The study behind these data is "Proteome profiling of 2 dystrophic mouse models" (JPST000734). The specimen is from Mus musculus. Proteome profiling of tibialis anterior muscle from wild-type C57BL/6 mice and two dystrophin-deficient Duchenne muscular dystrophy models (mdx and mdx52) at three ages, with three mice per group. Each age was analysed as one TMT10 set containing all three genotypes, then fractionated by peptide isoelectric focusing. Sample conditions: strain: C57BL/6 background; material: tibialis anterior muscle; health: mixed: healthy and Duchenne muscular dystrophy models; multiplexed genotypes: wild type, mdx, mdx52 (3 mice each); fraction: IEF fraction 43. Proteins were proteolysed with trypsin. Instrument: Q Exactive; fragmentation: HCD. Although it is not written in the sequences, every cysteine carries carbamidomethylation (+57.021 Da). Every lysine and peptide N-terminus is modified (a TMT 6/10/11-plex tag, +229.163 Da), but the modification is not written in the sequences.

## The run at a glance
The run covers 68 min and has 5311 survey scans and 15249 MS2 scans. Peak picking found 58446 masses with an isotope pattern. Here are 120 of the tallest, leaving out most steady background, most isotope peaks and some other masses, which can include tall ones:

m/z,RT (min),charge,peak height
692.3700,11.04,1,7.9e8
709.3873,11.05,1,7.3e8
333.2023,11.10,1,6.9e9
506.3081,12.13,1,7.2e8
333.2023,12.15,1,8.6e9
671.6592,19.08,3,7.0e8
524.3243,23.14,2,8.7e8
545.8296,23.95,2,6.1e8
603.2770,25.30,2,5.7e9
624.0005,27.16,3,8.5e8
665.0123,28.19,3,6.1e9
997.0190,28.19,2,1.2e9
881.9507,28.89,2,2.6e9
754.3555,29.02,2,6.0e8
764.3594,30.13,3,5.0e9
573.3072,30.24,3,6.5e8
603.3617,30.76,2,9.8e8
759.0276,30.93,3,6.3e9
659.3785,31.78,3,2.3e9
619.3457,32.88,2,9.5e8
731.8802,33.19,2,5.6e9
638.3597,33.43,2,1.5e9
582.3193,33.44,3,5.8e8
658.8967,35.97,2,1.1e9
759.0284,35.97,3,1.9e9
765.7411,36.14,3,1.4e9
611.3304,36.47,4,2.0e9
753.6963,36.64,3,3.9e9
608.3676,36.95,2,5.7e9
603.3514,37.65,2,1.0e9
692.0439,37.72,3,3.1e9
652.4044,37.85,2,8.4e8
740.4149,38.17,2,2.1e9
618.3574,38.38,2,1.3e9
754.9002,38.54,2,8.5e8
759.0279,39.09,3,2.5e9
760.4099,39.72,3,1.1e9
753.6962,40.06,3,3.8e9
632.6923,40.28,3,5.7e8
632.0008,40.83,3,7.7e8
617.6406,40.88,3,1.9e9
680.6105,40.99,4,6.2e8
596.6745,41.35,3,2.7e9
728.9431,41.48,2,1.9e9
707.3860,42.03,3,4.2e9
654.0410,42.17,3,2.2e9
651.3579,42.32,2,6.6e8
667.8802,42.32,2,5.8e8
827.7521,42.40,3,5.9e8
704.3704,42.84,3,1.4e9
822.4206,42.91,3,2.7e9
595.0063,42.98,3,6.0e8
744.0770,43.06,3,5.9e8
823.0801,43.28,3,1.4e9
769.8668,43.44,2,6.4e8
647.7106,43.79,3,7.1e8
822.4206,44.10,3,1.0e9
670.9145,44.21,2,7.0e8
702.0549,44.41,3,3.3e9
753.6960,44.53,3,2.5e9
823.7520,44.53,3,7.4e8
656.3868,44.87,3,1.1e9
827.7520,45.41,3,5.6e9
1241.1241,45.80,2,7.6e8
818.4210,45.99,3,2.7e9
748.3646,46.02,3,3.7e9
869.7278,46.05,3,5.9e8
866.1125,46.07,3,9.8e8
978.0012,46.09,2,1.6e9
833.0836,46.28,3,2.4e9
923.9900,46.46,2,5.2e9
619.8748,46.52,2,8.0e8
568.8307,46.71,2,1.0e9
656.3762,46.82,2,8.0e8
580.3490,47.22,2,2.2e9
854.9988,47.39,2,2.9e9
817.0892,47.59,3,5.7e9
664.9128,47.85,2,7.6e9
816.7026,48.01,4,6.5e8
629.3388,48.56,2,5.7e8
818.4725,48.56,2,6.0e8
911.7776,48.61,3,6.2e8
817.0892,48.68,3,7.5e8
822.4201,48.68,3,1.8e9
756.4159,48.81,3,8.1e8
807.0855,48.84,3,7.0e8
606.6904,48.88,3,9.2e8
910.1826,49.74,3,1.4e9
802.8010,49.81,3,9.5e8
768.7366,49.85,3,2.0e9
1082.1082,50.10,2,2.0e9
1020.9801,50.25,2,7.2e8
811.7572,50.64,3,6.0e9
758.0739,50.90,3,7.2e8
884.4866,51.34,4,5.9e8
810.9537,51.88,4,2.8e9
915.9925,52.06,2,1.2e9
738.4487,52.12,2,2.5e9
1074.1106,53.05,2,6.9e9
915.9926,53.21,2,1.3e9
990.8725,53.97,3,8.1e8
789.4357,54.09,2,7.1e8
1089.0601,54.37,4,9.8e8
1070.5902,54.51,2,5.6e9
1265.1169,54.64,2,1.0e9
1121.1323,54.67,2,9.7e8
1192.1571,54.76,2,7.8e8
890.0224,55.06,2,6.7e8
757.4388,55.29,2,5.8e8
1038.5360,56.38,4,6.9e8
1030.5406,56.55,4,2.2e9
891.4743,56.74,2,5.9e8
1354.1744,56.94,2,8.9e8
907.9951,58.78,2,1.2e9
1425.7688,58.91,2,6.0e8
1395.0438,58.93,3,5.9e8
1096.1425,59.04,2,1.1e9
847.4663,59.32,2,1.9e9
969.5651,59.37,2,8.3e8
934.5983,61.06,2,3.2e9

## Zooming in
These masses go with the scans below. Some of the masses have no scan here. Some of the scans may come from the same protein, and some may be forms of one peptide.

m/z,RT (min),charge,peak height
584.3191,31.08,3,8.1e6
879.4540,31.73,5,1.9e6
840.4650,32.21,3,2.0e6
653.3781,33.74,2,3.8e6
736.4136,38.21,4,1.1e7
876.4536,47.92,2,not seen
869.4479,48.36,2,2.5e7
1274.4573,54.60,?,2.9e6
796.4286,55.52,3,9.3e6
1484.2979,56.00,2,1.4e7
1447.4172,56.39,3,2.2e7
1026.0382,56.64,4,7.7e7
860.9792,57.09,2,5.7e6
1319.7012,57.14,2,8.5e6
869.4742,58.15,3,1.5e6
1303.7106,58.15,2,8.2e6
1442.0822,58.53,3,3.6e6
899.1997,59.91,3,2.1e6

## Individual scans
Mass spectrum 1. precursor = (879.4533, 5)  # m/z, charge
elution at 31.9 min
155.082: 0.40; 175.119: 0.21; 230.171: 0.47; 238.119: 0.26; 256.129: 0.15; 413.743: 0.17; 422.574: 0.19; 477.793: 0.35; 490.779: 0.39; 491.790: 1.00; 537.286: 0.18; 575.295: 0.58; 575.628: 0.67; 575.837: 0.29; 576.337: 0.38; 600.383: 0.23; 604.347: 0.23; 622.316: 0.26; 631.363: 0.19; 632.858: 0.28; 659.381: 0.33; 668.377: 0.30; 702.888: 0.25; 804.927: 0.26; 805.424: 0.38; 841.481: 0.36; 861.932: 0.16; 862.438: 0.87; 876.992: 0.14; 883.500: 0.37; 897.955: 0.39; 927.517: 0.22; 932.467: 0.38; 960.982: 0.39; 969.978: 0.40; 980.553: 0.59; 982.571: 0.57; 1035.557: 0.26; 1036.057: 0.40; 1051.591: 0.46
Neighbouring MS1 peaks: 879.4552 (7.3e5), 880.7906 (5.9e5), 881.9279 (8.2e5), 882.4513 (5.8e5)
Match: EKEHPAGGASGEDASGPGTQSETAGKTDAPGPELQALR selected as M+2
How sure: very likely
Could also be: EKEHPAGGASGEDASGPGTQ(deam)SETAGKTDAPGPELQALR selected as M+1 - long shot
Assigned peaks (first sequence): 155.082: int(GP) | 175.119: y1 | 230.171: whole tag | 238.119: int(PGT-18) | 256.129: int(PGT) | 413.743: y7^2 | 490.779: y9^2 | 491.790: b4^2 | 575.295: b13^3 | 575.628: b13^3+i | 575.837: b6^2 | 576.337: b6^2+i | 600.383: y5 | 604.347: b7^2 | 622.316: int(PGPELQ) | 631.363: int(GKTD) | 632.858: b8^2 | 668.377: b9^2 | 702.888: b10-18^2 | 804.927: b12^2 | 805.424: b12^2+i | 841.481: y14^2 | 862.438: b13^2 | 876.992: y15^2 | 883.500: y8 | 897.955: b14^2 | 927.517: y16^2 | 932.467: b15-18^2 | 960.982: b16-18^2 | 969.978: b16^2 | 980.553: y9 | 982.571: b4 | 1035.557: y18^2 | 1036.057: y18^2+i | 1051.591: y10

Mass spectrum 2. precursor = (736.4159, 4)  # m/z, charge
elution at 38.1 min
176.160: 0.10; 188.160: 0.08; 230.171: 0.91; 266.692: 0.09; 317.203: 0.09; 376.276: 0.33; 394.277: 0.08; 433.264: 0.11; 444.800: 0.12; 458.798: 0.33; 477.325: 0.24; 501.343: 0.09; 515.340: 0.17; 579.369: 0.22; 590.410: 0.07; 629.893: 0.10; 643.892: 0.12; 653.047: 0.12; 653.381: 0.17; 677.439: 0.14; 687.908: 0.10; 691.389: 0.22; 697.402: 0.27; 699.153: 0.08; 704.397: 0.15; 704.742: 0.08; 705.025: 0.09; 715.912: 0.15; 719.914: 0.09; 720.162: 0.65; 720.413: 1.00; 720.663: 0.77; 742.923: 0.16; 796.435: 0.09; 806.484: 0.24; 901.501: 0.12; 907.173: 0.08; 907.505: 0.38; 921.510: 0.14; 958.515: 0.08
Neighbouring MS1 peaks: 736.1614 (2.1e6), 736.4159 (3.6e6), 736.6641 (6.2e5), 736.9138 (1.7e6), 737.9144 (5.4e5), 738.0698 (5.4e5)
Match: SLKELQEM(ox)DKDDESLTK selected as M+1
How sure: near certain
Assigned peaks: 230.171: whole tag | 317.203: b1 | 376.276: y1 | 394.277: b3^2 | 458.798: b4^2 | 477.325: y2 | 515.340: b5^2 | 579.369: b6^2 | 590.410: y3 | 643.892: b7^2 | 677.439: y4 | 697.402: y8^2 | 720.162: prec-64^4 | 720.413: prec-64^4+i | 720.663: prec-64^4+2i | 806.484: y5 | 921.510: y6

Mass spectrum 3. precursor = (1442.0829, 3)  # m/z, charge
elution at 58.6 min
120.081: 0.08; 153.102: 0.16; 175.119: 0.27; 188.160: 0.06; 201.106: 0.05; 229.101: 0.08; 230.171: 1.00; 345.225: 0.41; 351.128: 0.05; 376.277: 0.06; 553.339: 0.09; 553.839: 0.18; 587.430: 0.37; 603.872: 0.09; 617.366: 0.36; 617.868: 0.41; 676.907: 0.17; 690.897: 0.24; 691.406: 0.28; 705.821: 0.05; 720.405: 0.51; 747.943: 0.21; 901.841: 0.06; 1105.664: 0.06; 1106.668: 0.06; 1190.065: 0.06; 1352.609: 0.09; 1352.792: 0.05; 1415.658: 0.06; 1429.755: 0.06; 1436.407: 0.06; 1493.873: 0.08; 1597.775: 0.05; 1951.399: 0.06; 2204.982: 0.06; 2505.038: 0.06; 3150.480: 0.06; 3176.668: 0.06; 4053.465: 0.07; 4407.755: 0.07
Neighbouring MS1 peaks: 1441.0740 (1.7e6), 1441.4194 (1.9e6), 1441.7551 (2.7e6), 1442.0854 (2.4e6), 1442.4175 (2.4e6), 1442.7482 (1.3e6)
Match: KIEFEQFLPMMQAISNNKDQGGYEDFVEGLR selected as M+3
How sure: toss-up
Could also be: KIEFEQFLPMMQAISN(deam)NKDQGGYEDFVEGLR selected as M+2 - long shot; KIEFEQFLPMMQAISNN(deam)KDQGGYEDFVEGLR selected as M+2 - long shot
Assigned peaks (first sequence): 120.081: imm(F) | 175.119: y1 | 201.106: int(PM-28) | 229.101: int(PM) | 230.171: whole tag | 345.225: y3 | 553.339: b5^2 | 553.839: b5^2+i | 587.430: b1 | 617.366: b6^2 | 617.868: b6^2+i | 690.897: b7^2 | 720.405: y6 | 1105.664: b5 | 1106.668: b5+i | 1352.609: y12-17 | 1493.873: b8 | 3176.668: b22-18

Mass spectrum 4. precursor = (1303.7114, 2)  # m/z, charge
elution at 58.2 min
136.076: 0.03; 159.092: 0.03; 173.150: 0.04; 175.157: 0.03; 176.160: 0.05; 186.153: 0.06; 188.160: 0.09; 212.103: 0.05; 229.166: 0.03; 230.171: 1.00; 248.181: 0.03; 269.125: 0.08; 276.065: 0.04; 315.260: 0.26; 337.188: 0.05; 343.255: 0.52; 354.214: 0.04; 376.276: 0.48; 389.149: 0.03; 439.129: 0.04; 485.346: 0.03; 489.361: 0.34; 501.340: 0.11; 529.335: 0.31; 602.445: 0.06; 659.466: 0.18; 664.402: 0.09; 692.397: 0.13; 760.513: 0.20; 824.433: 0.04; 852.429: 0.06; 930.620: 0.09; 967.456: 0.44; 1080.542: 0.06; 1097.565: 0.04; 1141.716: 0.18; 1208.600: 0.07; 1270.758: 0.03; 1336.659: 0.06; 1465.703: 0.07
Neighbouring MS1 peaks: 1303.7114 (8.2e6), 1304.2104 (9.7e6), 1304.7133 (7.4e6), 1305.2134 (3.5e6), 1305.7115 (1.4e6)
Match: LWYCDLQQEPNGITGILK
How sure: near certain
Assigned peaks: 136.076: imm(Y) | 159.092: imm(W) | 212.103: int(PN) | 230.171: whole tag | 269.125: int(PNG) | 276.065: int(CD) | 315.260: a1 | 343.255: b1 | 376.276: y1 | 389.149: int(CDL) | 439.129: int(YCD) | 489.361: y2 | 501.340: a2 | 529.335: b2 | 602.445: y3 | 659.466: y4 | 664.402: a3 | 692.397: b3 | 760.513: y5 | 824.433: a4 | 852.429: b4 | 930.620: y7 | 967.456: b5 | 1080.542: b6 | 1141.716: y9 | 1208.600: b7 | 1270.758: y10 | 1336.659: b8 | 1465.703: b9

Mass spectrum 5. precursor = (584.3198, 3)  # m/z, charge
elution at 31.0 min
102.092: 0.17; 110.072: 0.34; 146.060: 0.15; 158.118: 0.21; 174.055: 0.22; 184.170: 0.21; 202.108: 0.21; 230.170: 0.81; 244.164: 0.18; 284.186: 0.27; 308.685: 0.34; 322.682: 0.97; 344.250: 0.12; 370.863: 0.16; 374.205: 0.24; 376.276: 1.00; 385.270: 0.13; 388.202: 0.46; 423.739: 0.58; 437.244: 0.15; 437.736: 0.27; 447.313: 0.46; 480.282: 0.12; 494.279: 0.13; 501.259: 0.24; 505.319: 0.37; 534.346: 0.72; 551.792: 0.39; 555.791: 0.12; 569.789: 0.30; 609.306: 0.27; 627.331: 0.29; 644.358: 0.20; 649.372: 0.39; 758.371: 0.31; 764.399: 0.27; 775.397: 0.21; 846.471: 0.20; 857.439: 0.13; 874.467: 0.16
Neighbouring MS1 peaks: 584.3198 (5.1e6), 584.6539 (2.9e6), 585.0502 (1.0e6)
Match: REEMVLDDSAK
How sure: near certain
Assigned peaks: 230.170: whole tag | 322.682: b3^2 | 376.276: y1 | 388.202: b4^2 | 437.736: b5^2 | 447.313: y2 | 494.279: b6^2 | 534.346: y3 | 551.792: b7^2 | 609.306: b8^2 | 627.331: b3-17 | 644.358: b3 | 649.372: y4 | 758.371: b4-17 | 764.399: y5 | 775.397: b4 | 846.471: a5 | 857.439: b5-17 | 874.467: b5

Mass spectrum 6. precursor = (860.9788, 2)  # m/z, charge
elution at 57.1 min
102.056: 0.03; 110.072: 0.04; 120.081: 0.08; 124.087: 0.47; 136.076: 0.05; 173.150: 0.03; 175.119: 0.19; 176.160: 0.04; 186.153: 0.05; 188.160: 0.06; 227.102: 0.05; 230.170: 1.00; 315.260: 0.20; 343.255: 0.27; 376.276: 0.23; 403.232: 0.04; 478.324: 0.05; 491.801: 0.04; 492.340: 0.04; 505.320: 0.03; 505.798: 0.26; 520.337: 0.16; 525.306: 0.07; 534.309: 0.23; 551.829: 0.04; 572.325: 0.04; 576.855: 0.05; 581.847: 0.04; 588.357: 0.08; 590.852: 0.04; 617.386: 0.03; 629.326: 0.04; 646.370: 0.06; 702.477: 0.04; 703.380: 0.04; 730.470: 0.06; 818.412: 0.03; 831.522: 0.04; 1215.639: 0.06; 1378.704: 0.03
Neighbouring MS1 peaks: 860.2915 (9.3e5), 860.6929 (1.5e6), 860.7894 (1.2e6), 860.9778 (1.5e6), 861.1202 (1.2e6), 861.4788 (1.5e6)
Match: IYPAGLFTPELDR
How sure: very likely
Assigned peaks: 102.056: imm(E) | 120.081: imm(F) | 136.076: imm(Y) | 175.119: y1 | 230.170: whole tag | 315.260: a1 | 343.255: b1 | 403.232: y3 | 478.324: a2 | 629.326: y5 | 1215.639: y11 | 1378.704: y12

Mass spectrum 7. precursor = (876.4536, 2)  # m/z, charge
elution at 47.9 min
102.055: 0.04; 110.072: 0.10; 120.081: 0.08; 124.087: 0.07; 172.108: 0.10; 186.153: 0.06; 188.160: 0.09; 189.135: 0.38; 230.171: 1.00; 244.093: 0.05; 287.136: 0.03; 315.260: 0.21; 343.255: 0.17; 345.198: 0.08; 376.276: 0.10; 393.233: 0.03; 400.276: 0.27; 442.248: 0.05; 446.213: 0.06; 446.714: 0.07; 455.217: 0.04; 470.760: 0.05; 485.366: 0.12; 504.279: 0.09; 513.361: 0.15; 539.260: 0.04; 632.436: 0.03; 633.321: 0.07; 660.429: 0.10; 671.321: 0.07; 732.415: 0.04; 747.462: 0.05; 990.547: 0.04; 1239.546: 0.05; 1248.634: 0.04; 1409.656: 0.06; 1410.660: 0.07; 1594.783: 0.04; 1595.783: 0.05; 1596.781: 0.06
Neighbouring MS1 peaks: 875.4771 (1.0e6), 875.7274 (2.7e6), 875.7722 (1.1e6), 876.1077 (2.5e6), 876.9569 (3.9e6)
Match: IGIFSENEEVTDR(me)
How sure: very likely
Assigned peaks: 102.055: imm(E) | 120.081: imm(F) | 172.108: y1-17 | 189.135: y1 | 230.171: whole tag | 244.093: int(EN) | 287.136: y2-17 | 315.260: a1 | 343.255: b1 | 400.276: b2 | 485.366: a3 | 504.279: y4 | 513.361: b3 | 632.436: a4 | 633.321: y5 | 660.429: b4 | 747.462: b5 | 990.547: b7 | 1239.546: y10 | 1248.634: b9 | 1409.656: y12 | 1410.660: y12+i

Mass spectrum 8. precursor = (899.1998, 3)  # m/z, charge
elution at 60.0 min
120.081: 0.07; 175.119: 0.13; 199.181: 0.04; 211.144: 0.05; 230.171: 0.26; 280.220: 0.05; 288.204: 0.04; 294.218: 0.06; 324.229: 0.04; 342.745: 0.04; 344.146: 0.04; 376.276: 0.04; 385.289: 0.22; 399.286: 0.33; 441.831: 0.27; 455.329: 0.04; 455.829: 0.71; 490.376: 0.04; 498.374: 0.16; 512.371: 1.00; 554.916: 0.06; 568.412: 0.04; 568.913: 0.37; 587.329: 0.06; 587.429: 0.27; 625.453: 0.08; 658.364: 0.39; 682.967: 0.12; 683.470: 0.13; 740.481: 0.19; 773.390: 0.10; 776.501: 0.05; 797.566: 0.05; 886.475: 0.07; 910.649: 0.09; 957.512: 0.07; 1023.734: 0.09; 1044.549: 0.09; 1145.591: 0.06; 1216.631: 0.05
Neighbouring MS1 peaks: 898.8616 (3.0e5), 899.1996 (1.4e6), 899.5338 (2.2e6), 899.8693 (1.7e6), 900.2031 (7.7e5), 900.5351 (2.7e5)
Match: KPLLLILDDATSALDAGNQLR
How sure: near certain
Assigned peaks: 175.119: y1 | 211.144: int(PL) | 230.171: whole tag | 288.204: y2 | 294.218: b1^2 | 324.229: int(PLL) | 342.745: b2^2 | 344.146: int(LDD) | 399.286: b3^2 | 455.829: b4^2 | 512.371: b5^2 | 568.913: b6^2 | 587.329: y5 | 587.429: b1 | 625.453: b7^2 | 658.364: y6 | 682.967: b8^2 | 683.470: b8^2+i | 740.481: b9^2 | 773.390: y7 | 797.566: b3 | 886.475: y8 | 910.649: b4 | 957.512: y9 | 1023.734: b5 | 1044.549: y10 | 1145.591: y11 | 1216.631: y12

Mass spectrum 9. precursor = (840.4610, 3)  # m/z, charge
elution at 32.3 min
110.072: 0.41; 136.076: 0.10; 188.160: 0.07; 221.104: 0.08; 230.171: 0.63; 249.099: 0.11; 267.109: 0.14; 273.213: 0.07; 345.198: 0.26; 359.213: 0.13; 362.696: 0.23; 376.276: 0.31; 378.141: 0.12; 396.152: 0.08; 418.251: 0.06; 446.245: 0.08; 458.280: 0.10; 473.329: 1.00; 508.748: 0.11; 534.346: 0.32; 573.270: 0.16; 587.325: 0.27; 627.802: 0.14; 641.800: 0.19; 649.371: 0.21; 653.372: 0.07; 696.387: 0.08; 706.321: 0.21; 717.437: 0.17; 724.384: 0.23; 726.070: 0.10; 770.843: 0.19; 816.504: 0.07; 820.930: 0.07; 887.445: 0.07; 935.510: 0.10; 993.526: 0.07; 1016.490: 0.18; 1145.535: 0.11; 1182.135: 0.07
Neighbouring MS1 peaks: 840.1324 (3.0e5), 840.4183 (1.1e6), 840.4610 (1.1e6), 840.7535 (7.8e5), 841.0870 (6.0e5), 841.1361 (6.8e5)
Match: DTPPKREEMVLDDSAK selected as M+1
How sure: long shot
Could also be: DTPPKR(cit)EEMVLDDSAK - long shot
Assigned peaks (first sequence): 230.171: whole tag | 345.198: b1 | 376.276: y1 | 418.251: a2 | 446.245: b2 | 534.346: y3 | 649.371: y4 | 935.510: b12^2

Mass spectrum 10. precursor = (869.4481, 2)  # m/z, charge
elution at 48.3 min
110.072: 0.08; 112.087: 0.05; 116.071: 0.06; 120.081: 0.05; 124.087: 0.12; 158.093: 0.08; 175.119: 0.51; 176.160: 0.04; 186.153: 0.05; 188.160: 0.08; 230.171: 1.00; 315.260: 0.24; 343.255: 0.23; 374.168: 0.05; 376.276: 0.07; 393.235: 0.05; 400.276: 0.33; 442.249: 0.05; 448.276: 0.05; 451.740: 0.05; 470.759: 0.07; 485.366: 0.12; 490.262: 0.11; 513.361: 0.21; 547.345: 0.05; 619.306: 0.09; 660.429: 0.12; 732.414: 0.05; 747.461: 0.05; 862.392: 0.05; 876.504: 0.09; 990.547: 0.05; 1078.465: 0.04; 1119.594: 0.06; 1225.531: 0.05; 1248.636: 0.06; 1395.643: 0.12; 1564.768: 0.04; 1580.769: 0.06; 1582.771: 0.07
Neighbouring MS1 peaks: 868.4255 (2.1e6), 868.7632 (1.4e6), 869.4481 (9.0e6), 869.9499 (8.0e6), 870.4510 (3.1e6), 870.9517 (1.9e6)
Compared with scan 7, this peptide measures about 14.01 Da lighter. The peaks in common include scan 7's b1, b2, b3, b4, b5, b7 and b9. Shifted by that mass: scan 7's y1 to 175.119, y4 to 490.262, y5 to 619.306, y10 to 1225.531, y12 to 1395.643.
Match: IGIFSENEEVTDR
How sure: near certain
Assigned peaks: 112.087: imm(R-17) | 120.081: imm(F) | 158.093: y1-17 | 175.119: y1 | 230.171: whole tag | 315.260: a1 | 343.255: b1 | 374.168: y3-17 | 400.276: b2 | 485.366: a3 | 490.262: y4 | 513.361: b3 | 619.306: y5 | 660.429: b4 | 747.461: b5 | 862.392: y7 | 876.504: b6 | 990.547: b7 | 1078.465: y9 | 1119.594: b8 | 1225.531: y10 | 1248.636: b9 | 1395.643: y12

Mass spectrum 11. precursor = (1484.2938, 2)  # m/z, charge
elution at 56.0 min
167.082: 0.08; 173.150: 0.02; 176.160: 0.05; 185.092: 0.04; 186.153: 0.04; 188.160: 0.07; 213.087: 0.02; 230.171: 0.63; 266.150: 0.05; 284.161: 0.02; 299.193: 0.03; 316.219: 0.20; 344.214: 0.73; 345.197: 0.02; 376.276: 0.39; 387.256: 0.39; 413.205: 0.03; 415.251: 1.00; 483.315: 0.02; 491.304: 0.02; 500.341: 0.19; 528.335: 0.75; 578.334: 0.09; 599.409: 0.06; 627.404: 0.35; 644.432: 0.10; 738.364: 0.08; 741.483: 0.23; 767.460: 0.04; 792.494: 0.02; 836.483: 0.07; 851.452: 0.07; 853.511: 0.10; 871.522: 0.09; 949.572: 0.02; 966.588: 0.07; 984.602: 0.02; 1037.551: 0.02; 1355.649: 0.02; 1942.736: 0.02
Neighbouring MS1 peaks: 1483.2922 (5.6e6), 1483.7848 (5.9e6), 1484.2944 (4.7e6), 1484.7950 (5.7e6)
Match: NAIVRSLPSVETLGCTSVICSDK selected as M+3
How sure: likely
Could also be: N(deam)AIVRSLPSVETLGCTSVICSDK selected as M+2 - long shot
Assigned peaks (first sequence): 167.082: int(PS-18) | 185.092: int(PS) | 230.171: whole tag | 266.150: int(PSV-18) | 284.161: int(PSV) | 316.219: a1 | 344.214: b1 | 376.276: y1 | 387.256: a2 | 413.205: int(PSVE) | 415.251: b2 | 491.304: y2 | 500.341: a3 | 528.335: b3 | 578.334: y3 | 599.409: a4 | 627.404: b4 | 738.364: y4 | 851.452: y5 | 853.511: b6-17 | 966.588: b7-17 | 1037.551: y7 | 1355.649: y10

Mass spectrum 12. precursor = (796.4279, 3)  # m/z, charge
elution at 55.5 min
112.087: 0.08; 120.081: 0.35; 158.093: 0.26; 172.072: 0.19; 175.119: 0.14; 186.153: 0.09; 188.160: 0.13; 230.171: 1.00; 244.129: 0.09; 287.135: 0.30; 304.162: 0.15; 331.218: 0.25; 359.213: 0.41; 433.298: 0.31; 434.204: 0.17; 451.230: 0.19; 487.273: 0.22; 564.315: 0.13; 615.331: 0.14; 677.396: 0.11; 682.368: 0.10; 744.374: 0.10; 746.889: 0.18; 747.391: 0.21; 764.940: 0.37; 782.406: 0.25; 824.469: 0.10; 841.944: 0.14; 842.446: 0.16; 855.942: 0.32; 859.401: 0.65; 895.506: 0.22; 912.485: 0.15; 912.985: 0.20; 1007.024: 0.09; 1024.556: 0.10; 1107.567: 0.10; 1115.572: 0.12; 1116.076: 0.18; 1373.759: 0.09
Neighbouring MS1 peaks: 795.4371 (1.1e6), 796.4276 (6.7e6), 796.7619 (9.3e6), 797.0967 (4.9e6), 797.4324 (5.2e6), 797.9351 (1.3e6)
Match: not identified

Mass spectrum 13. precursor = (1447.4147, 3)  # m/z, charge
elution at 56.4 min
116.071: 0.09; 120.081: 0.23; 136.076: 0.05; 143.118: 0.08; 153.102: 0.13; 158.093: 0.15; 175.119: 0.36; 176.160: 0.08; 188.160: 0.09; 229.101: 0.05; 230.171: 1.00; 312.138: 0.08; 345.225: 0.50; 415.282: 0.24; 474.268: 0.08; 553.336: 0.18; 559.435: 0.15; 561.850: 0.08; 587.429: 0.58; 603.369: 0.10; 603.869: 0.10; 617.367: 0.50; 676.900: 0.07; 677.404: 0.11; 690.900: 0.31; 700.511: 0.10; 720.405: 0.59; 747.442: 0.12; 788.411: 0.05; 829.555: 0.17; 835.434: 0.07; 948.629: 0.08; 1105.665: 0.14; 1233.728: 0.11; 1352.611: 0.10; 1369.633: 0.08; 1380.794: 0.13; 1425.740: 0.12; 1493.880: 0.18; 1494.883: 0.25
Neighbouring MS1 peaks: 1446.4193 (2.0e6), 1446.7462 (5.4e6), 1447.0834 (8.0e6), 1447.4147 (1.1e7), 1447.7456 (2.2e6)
Match: KIEFEQFLPM(ox)MQAISNNKDQGGYEDFVEGLR selected as M+3
How sure: long shot
Could also be: KIEFEQFLPMM(ox)QAISNNKDQGGYEDFVEGLR selected as M+3 - long shot; KIEFEQFLPM(ox)MQAISN(deam)NKDQGGYEDFVEGLR selected as M+2 - long shot; KIEFEQFLPM(ox)MQAISNN(deam)KDQGGYEDFVEGLR selected as M+2 - long shot
Assigned peaks (first sequence): 120.081: imm(F) | 136.076: imm(Y) | 158.093: y1-17 | 175.119: y1 | 230.171: whole tag | 345.225: y3 | 415.282: b3^2 | 474.268: y4 | 553.336: b5^2 | 559.435: a1 | 587.429: b1 | 617.367: b6^2 | 690.900: b7^2 | 700.511: b2 | 720.405: y6 | 747.442: b8^2 | 829.555: b3 | 835.434: y7 | 1105.665: b5 | 1233.728: b6 | 1352.611: y12-17 | 1369.633: y12 | 1380.794: b7 | 1493.880: b8 | 1494.883: b8+i

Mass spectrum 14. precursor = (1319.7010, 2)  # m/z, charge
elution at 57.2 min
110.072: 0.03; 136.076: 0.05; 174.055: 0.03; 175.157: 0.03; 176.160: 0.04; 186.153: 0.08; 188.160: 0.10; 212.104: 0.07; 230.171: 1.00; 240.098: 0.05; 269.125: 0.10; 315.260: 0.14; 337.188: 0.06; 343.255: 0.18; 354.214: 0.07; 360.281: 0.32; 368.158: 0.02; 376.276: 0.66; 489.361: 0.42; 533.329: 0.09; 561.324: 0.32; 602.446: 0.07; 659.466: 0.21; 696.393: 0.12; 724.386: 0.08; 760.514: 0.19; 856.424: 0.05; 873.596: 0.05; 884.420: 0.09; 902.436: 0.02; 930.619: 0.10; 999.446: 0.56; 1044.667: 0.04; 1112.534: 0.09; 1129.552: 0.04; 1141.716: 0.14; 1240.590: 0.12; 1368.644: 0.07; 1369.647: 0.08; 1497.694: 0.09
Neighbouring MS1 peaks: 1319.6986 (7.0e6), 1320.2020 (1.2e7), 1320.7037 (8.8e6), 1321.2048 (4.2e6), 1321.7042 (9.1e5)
Compared with scan 4, the neutral mass is about 31.98 Da heavier. Shared peaks include that scan's b1, y1, y2, y3, y4, y5, y7 and y9. Shifted by that mass: scan 4's b2 to 561.324, b3 to 724.386, b4 to 884.420, b5 to 999.446, b6 to 1112.534.
Match: LW(diox)YCDLQQEPNGITGILK
How sure: very likely
Assigned peaks: 136.076: imm(Y) | 212.104: int(PN) | 230.171: whole tag | 269.125: int(PNG) | 315.260: a1 | 343.255: b1 | 376.276: y1 | 489.361: y2 | 533.329: a2 | 561.324: b2 | 602.446: y3 | 659.466: y4 | 696.393: a3 | 724.386: b3 | 760.514: y5 | 856.424: a4 | 873.596: y6 | 884.420: b4 | 930.619: y7 | 999.446: b5 | 1044.667: y8 | 1112.534: b6 | 1141.716: y9 | 1240.590: b7 | 1368.644: b8 | 1369.647: b8+i | 1497.694: b9

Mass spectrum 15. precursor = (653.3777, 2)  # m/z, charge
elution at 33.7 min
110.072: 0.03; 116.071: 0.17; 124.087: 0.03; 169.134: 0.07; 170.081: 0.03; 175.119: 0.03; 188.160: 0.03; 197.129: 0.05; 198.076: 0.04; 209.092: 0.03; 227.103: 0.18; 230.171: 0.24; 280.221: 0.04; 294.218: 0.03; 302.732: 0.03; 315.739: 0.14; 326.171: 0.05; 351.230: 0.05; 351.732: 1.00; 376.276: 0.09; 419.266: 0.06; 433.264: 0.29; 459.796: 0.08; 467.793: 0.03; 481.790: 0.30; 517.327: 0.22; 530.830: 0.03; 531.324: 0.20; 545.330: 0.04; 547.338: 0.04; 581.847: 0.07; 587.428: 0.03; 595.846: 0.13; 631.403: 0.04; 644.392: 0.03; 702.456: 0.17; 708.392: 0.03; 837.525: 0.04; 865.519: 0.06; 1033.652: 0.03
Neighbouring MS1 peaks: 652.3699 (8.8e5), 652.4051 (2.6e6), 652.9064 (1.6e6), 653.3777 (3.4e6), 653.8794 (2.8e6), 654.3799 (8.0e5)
Match: KDYPVEP
How sure: near certain
Assigned peaks: 116.071: y1 | 227.103: y2-18 | 230.171: whole tag | 326.171: y3-18 | 481.790: b4^2 | 531.324: b5^2 | 587.428: b1 | 595.846: b6^2 | 702.456: b2 | 837.525: a3 | 865.519: b3

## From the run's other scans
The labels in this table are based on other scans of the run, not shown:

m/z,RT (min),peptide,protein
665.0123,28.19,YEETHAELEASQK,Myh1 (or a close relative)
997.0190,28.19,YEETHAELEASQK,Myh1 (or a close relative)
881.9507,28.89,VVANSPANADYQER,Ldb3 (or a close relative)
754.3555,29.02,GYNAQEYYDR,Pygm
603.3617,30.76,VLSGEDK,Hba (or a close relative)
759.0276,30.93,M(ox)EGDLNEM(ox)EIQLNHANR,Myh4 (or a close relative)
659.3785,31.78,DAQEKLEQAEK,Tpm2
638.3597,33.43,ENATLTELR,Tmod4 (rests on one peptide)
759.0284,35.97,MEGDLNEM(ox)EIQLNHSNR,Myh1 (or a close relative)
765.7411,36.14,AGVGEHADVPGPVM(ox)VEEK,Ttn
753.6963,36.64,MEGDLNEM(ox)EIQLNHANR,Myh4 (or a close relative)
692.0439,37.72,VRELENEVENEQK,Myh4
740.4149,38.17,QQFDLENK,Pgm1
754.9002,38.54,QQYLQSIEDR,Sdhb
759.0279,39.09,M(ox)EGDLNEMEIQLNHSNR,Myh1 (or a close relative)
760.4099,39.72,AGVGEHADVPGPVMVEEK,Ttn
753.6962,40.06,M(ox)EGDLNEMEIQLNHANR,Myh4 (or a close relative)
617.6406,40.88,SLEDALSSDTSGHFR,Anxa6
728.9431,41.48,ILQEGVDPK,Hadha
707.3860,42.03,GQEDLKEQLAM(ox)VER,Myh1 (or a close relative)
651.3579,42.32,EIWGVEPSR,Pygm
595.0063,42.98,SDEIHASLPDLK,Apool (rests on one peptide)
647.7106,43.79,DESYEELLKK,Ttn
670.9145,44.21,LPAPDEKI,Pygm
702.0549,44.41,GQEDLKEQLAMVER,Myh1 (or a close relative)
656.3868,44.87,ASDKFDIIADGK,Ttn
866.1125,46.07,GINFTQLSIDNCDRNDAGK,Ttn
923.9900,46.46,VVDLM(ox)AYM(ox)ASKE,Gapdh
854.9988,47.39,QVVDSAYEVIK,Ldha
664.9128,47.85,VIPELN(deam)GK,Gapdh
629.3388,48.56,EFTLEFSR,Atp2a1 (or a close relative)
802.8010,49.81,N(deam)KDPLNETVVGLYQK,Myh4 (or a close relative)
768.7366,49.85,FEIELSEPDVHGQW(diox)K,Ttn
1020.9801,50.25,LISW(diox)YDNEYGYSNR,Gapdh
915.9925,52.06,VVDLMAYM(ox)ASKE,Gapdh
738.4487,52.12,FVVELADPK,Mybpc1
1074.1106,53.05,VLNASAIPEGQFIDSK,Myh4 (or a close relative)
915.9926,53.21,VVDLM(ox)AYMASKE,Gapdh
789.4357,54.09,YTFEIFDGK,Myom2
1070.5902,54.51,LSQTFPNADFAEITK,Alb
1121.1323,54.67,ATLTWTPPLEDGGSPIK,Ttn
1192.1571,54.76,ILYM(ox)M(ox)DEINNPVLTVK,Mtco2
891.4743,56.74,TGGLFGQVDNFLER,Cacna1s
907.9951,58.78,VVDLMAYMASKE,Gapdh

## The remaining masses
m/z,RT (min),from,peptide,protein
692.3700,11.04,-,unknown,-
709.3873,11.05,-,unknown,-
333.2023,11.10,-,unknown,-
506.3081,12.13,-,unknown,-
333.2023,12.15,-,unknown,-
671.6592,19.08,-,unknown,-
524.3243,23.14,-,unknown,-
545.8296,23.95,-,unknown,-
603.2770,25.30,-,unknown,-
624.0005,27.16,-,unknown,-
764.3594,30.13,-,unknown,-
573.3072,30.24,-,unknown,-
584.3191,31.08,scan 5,REEMVLDDSAK,Atp2a1
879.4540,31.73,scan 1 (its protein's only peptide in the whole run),EKEHPAGGASGEDASGPGTQSETAGKTDAPGPELQALR selected as M+2,Numa1 (rests on one peptide)
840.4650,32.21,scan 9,DTPPKREEMVLDDSAK selected as M+1 (only a guess),"Atp2a1, if the peptide is right"
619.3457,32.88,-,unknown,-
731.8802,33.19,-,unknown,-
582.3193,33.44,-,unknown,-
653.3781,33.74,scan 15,KDYPVEP,Acot9 (or a close relative)
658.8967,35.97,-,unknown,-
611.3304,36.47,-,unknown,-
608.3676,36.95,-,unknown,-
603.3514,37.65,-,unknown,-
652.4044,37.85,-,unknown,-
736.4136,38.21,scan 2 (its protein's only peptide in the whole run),SLKELQEM(ox)DKDDESLTK selected as M+1,Arhgdib (rests on one peptide)
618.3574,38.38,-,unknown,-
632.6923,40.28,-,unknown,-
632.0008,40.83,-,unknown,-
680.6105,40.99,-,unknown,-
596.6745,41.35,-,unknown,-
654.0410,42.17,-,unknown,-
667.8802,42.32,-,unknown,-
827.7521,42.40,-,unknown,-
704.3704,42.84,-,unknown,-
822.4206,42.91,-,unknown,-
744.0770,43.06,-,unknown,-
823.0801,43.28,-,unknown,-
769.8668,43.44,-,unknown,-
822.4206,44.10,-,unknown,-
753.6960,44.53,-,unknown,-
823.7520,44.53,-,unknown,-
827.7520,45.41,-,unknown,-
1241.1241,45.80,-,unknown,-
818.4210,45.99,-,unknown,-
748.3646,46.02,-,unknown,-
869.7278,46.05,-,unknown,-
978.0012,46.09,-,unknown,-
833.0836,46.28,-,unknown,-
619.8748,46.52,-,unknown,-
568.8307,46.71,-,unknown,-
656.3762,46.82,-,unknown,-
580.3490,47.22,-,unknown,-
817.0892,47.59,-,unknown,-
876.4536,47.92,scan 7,IGIFSENEEVTDR(me),Atp2a1
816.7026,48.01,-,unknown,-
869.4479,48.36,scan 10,IGIFSENEEVTDR,Atp2a1
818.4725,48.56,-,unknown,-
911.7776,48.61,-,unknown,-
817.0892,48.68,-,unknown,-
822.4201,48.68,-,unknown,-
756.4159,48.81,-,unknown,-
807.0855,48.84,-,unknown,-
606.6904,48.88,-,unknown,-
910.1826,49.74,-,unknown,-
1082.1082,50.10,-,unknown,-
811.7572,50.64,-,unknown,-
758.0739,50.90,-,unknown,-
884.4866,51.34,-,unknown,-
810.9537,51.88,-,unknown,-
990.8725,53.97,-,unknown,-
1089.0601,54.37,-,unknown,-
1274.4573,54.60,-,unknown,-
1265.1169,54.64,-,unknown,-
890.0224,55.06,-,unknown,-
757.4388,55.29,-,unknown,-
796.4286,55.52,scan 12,unknown,-
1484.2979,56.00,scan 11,NAIVRSLPSVETLGCTSVICSDK selected as M+3 (uncertain),Atp2a1 (or a close relative)
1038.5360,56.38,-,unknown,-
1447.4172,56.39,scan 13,KIEFEQFLPM(ox)MQAISNNKDQGGYEDFVEGLR selected as M+3 (modification uncertain),Myl1
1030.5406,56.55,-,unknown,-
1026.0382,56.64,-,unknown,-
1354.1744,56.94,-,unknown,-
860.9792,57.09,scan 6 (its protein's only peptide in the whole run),IYPAGLFTPELDR,Cyb5r4 (rests on one peptide)
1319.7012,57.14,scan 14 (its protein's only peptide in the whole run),LW(diox)YCDLQQEPNGITGILK,Prep (rests on one peptide)
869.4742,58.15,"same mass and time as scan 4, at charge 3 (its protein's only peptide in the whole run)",LWYCDLQQEPNGITGILK,Prep (rests on one peptide)
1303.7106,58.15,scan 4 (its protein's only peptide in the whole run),LWYCDLQQEPNGITGILK,Prep (rests on one peptide)
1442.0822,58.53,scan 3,KIEFEQFLPMMQAISNNKDQGGYEDFVEGLR selected as M+3 (uncertain),"Myl1, if the peptide is right"
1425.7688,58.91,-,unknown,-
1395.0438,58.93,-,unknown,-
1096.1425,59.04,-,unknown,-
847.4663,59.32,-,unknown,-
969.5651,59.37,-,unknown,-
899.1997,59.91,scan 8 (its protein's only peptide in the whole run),KPLLLILDDATSALDAGNQLR,Tap1 (rests on one peptide)
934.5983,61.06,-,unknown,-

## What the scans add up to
- Scans 5, 7, 10 and 11: 3 peptides of Sarcoplasmic/endoplasmic reticulum calcium ATPase 1 (Atp2a1, Q8R429). These scans cover residues 330-352, 573-583 and 639-651 of its 994 residues. 1 of the peptides could also come from a close relative. Scan 9 may belong here too.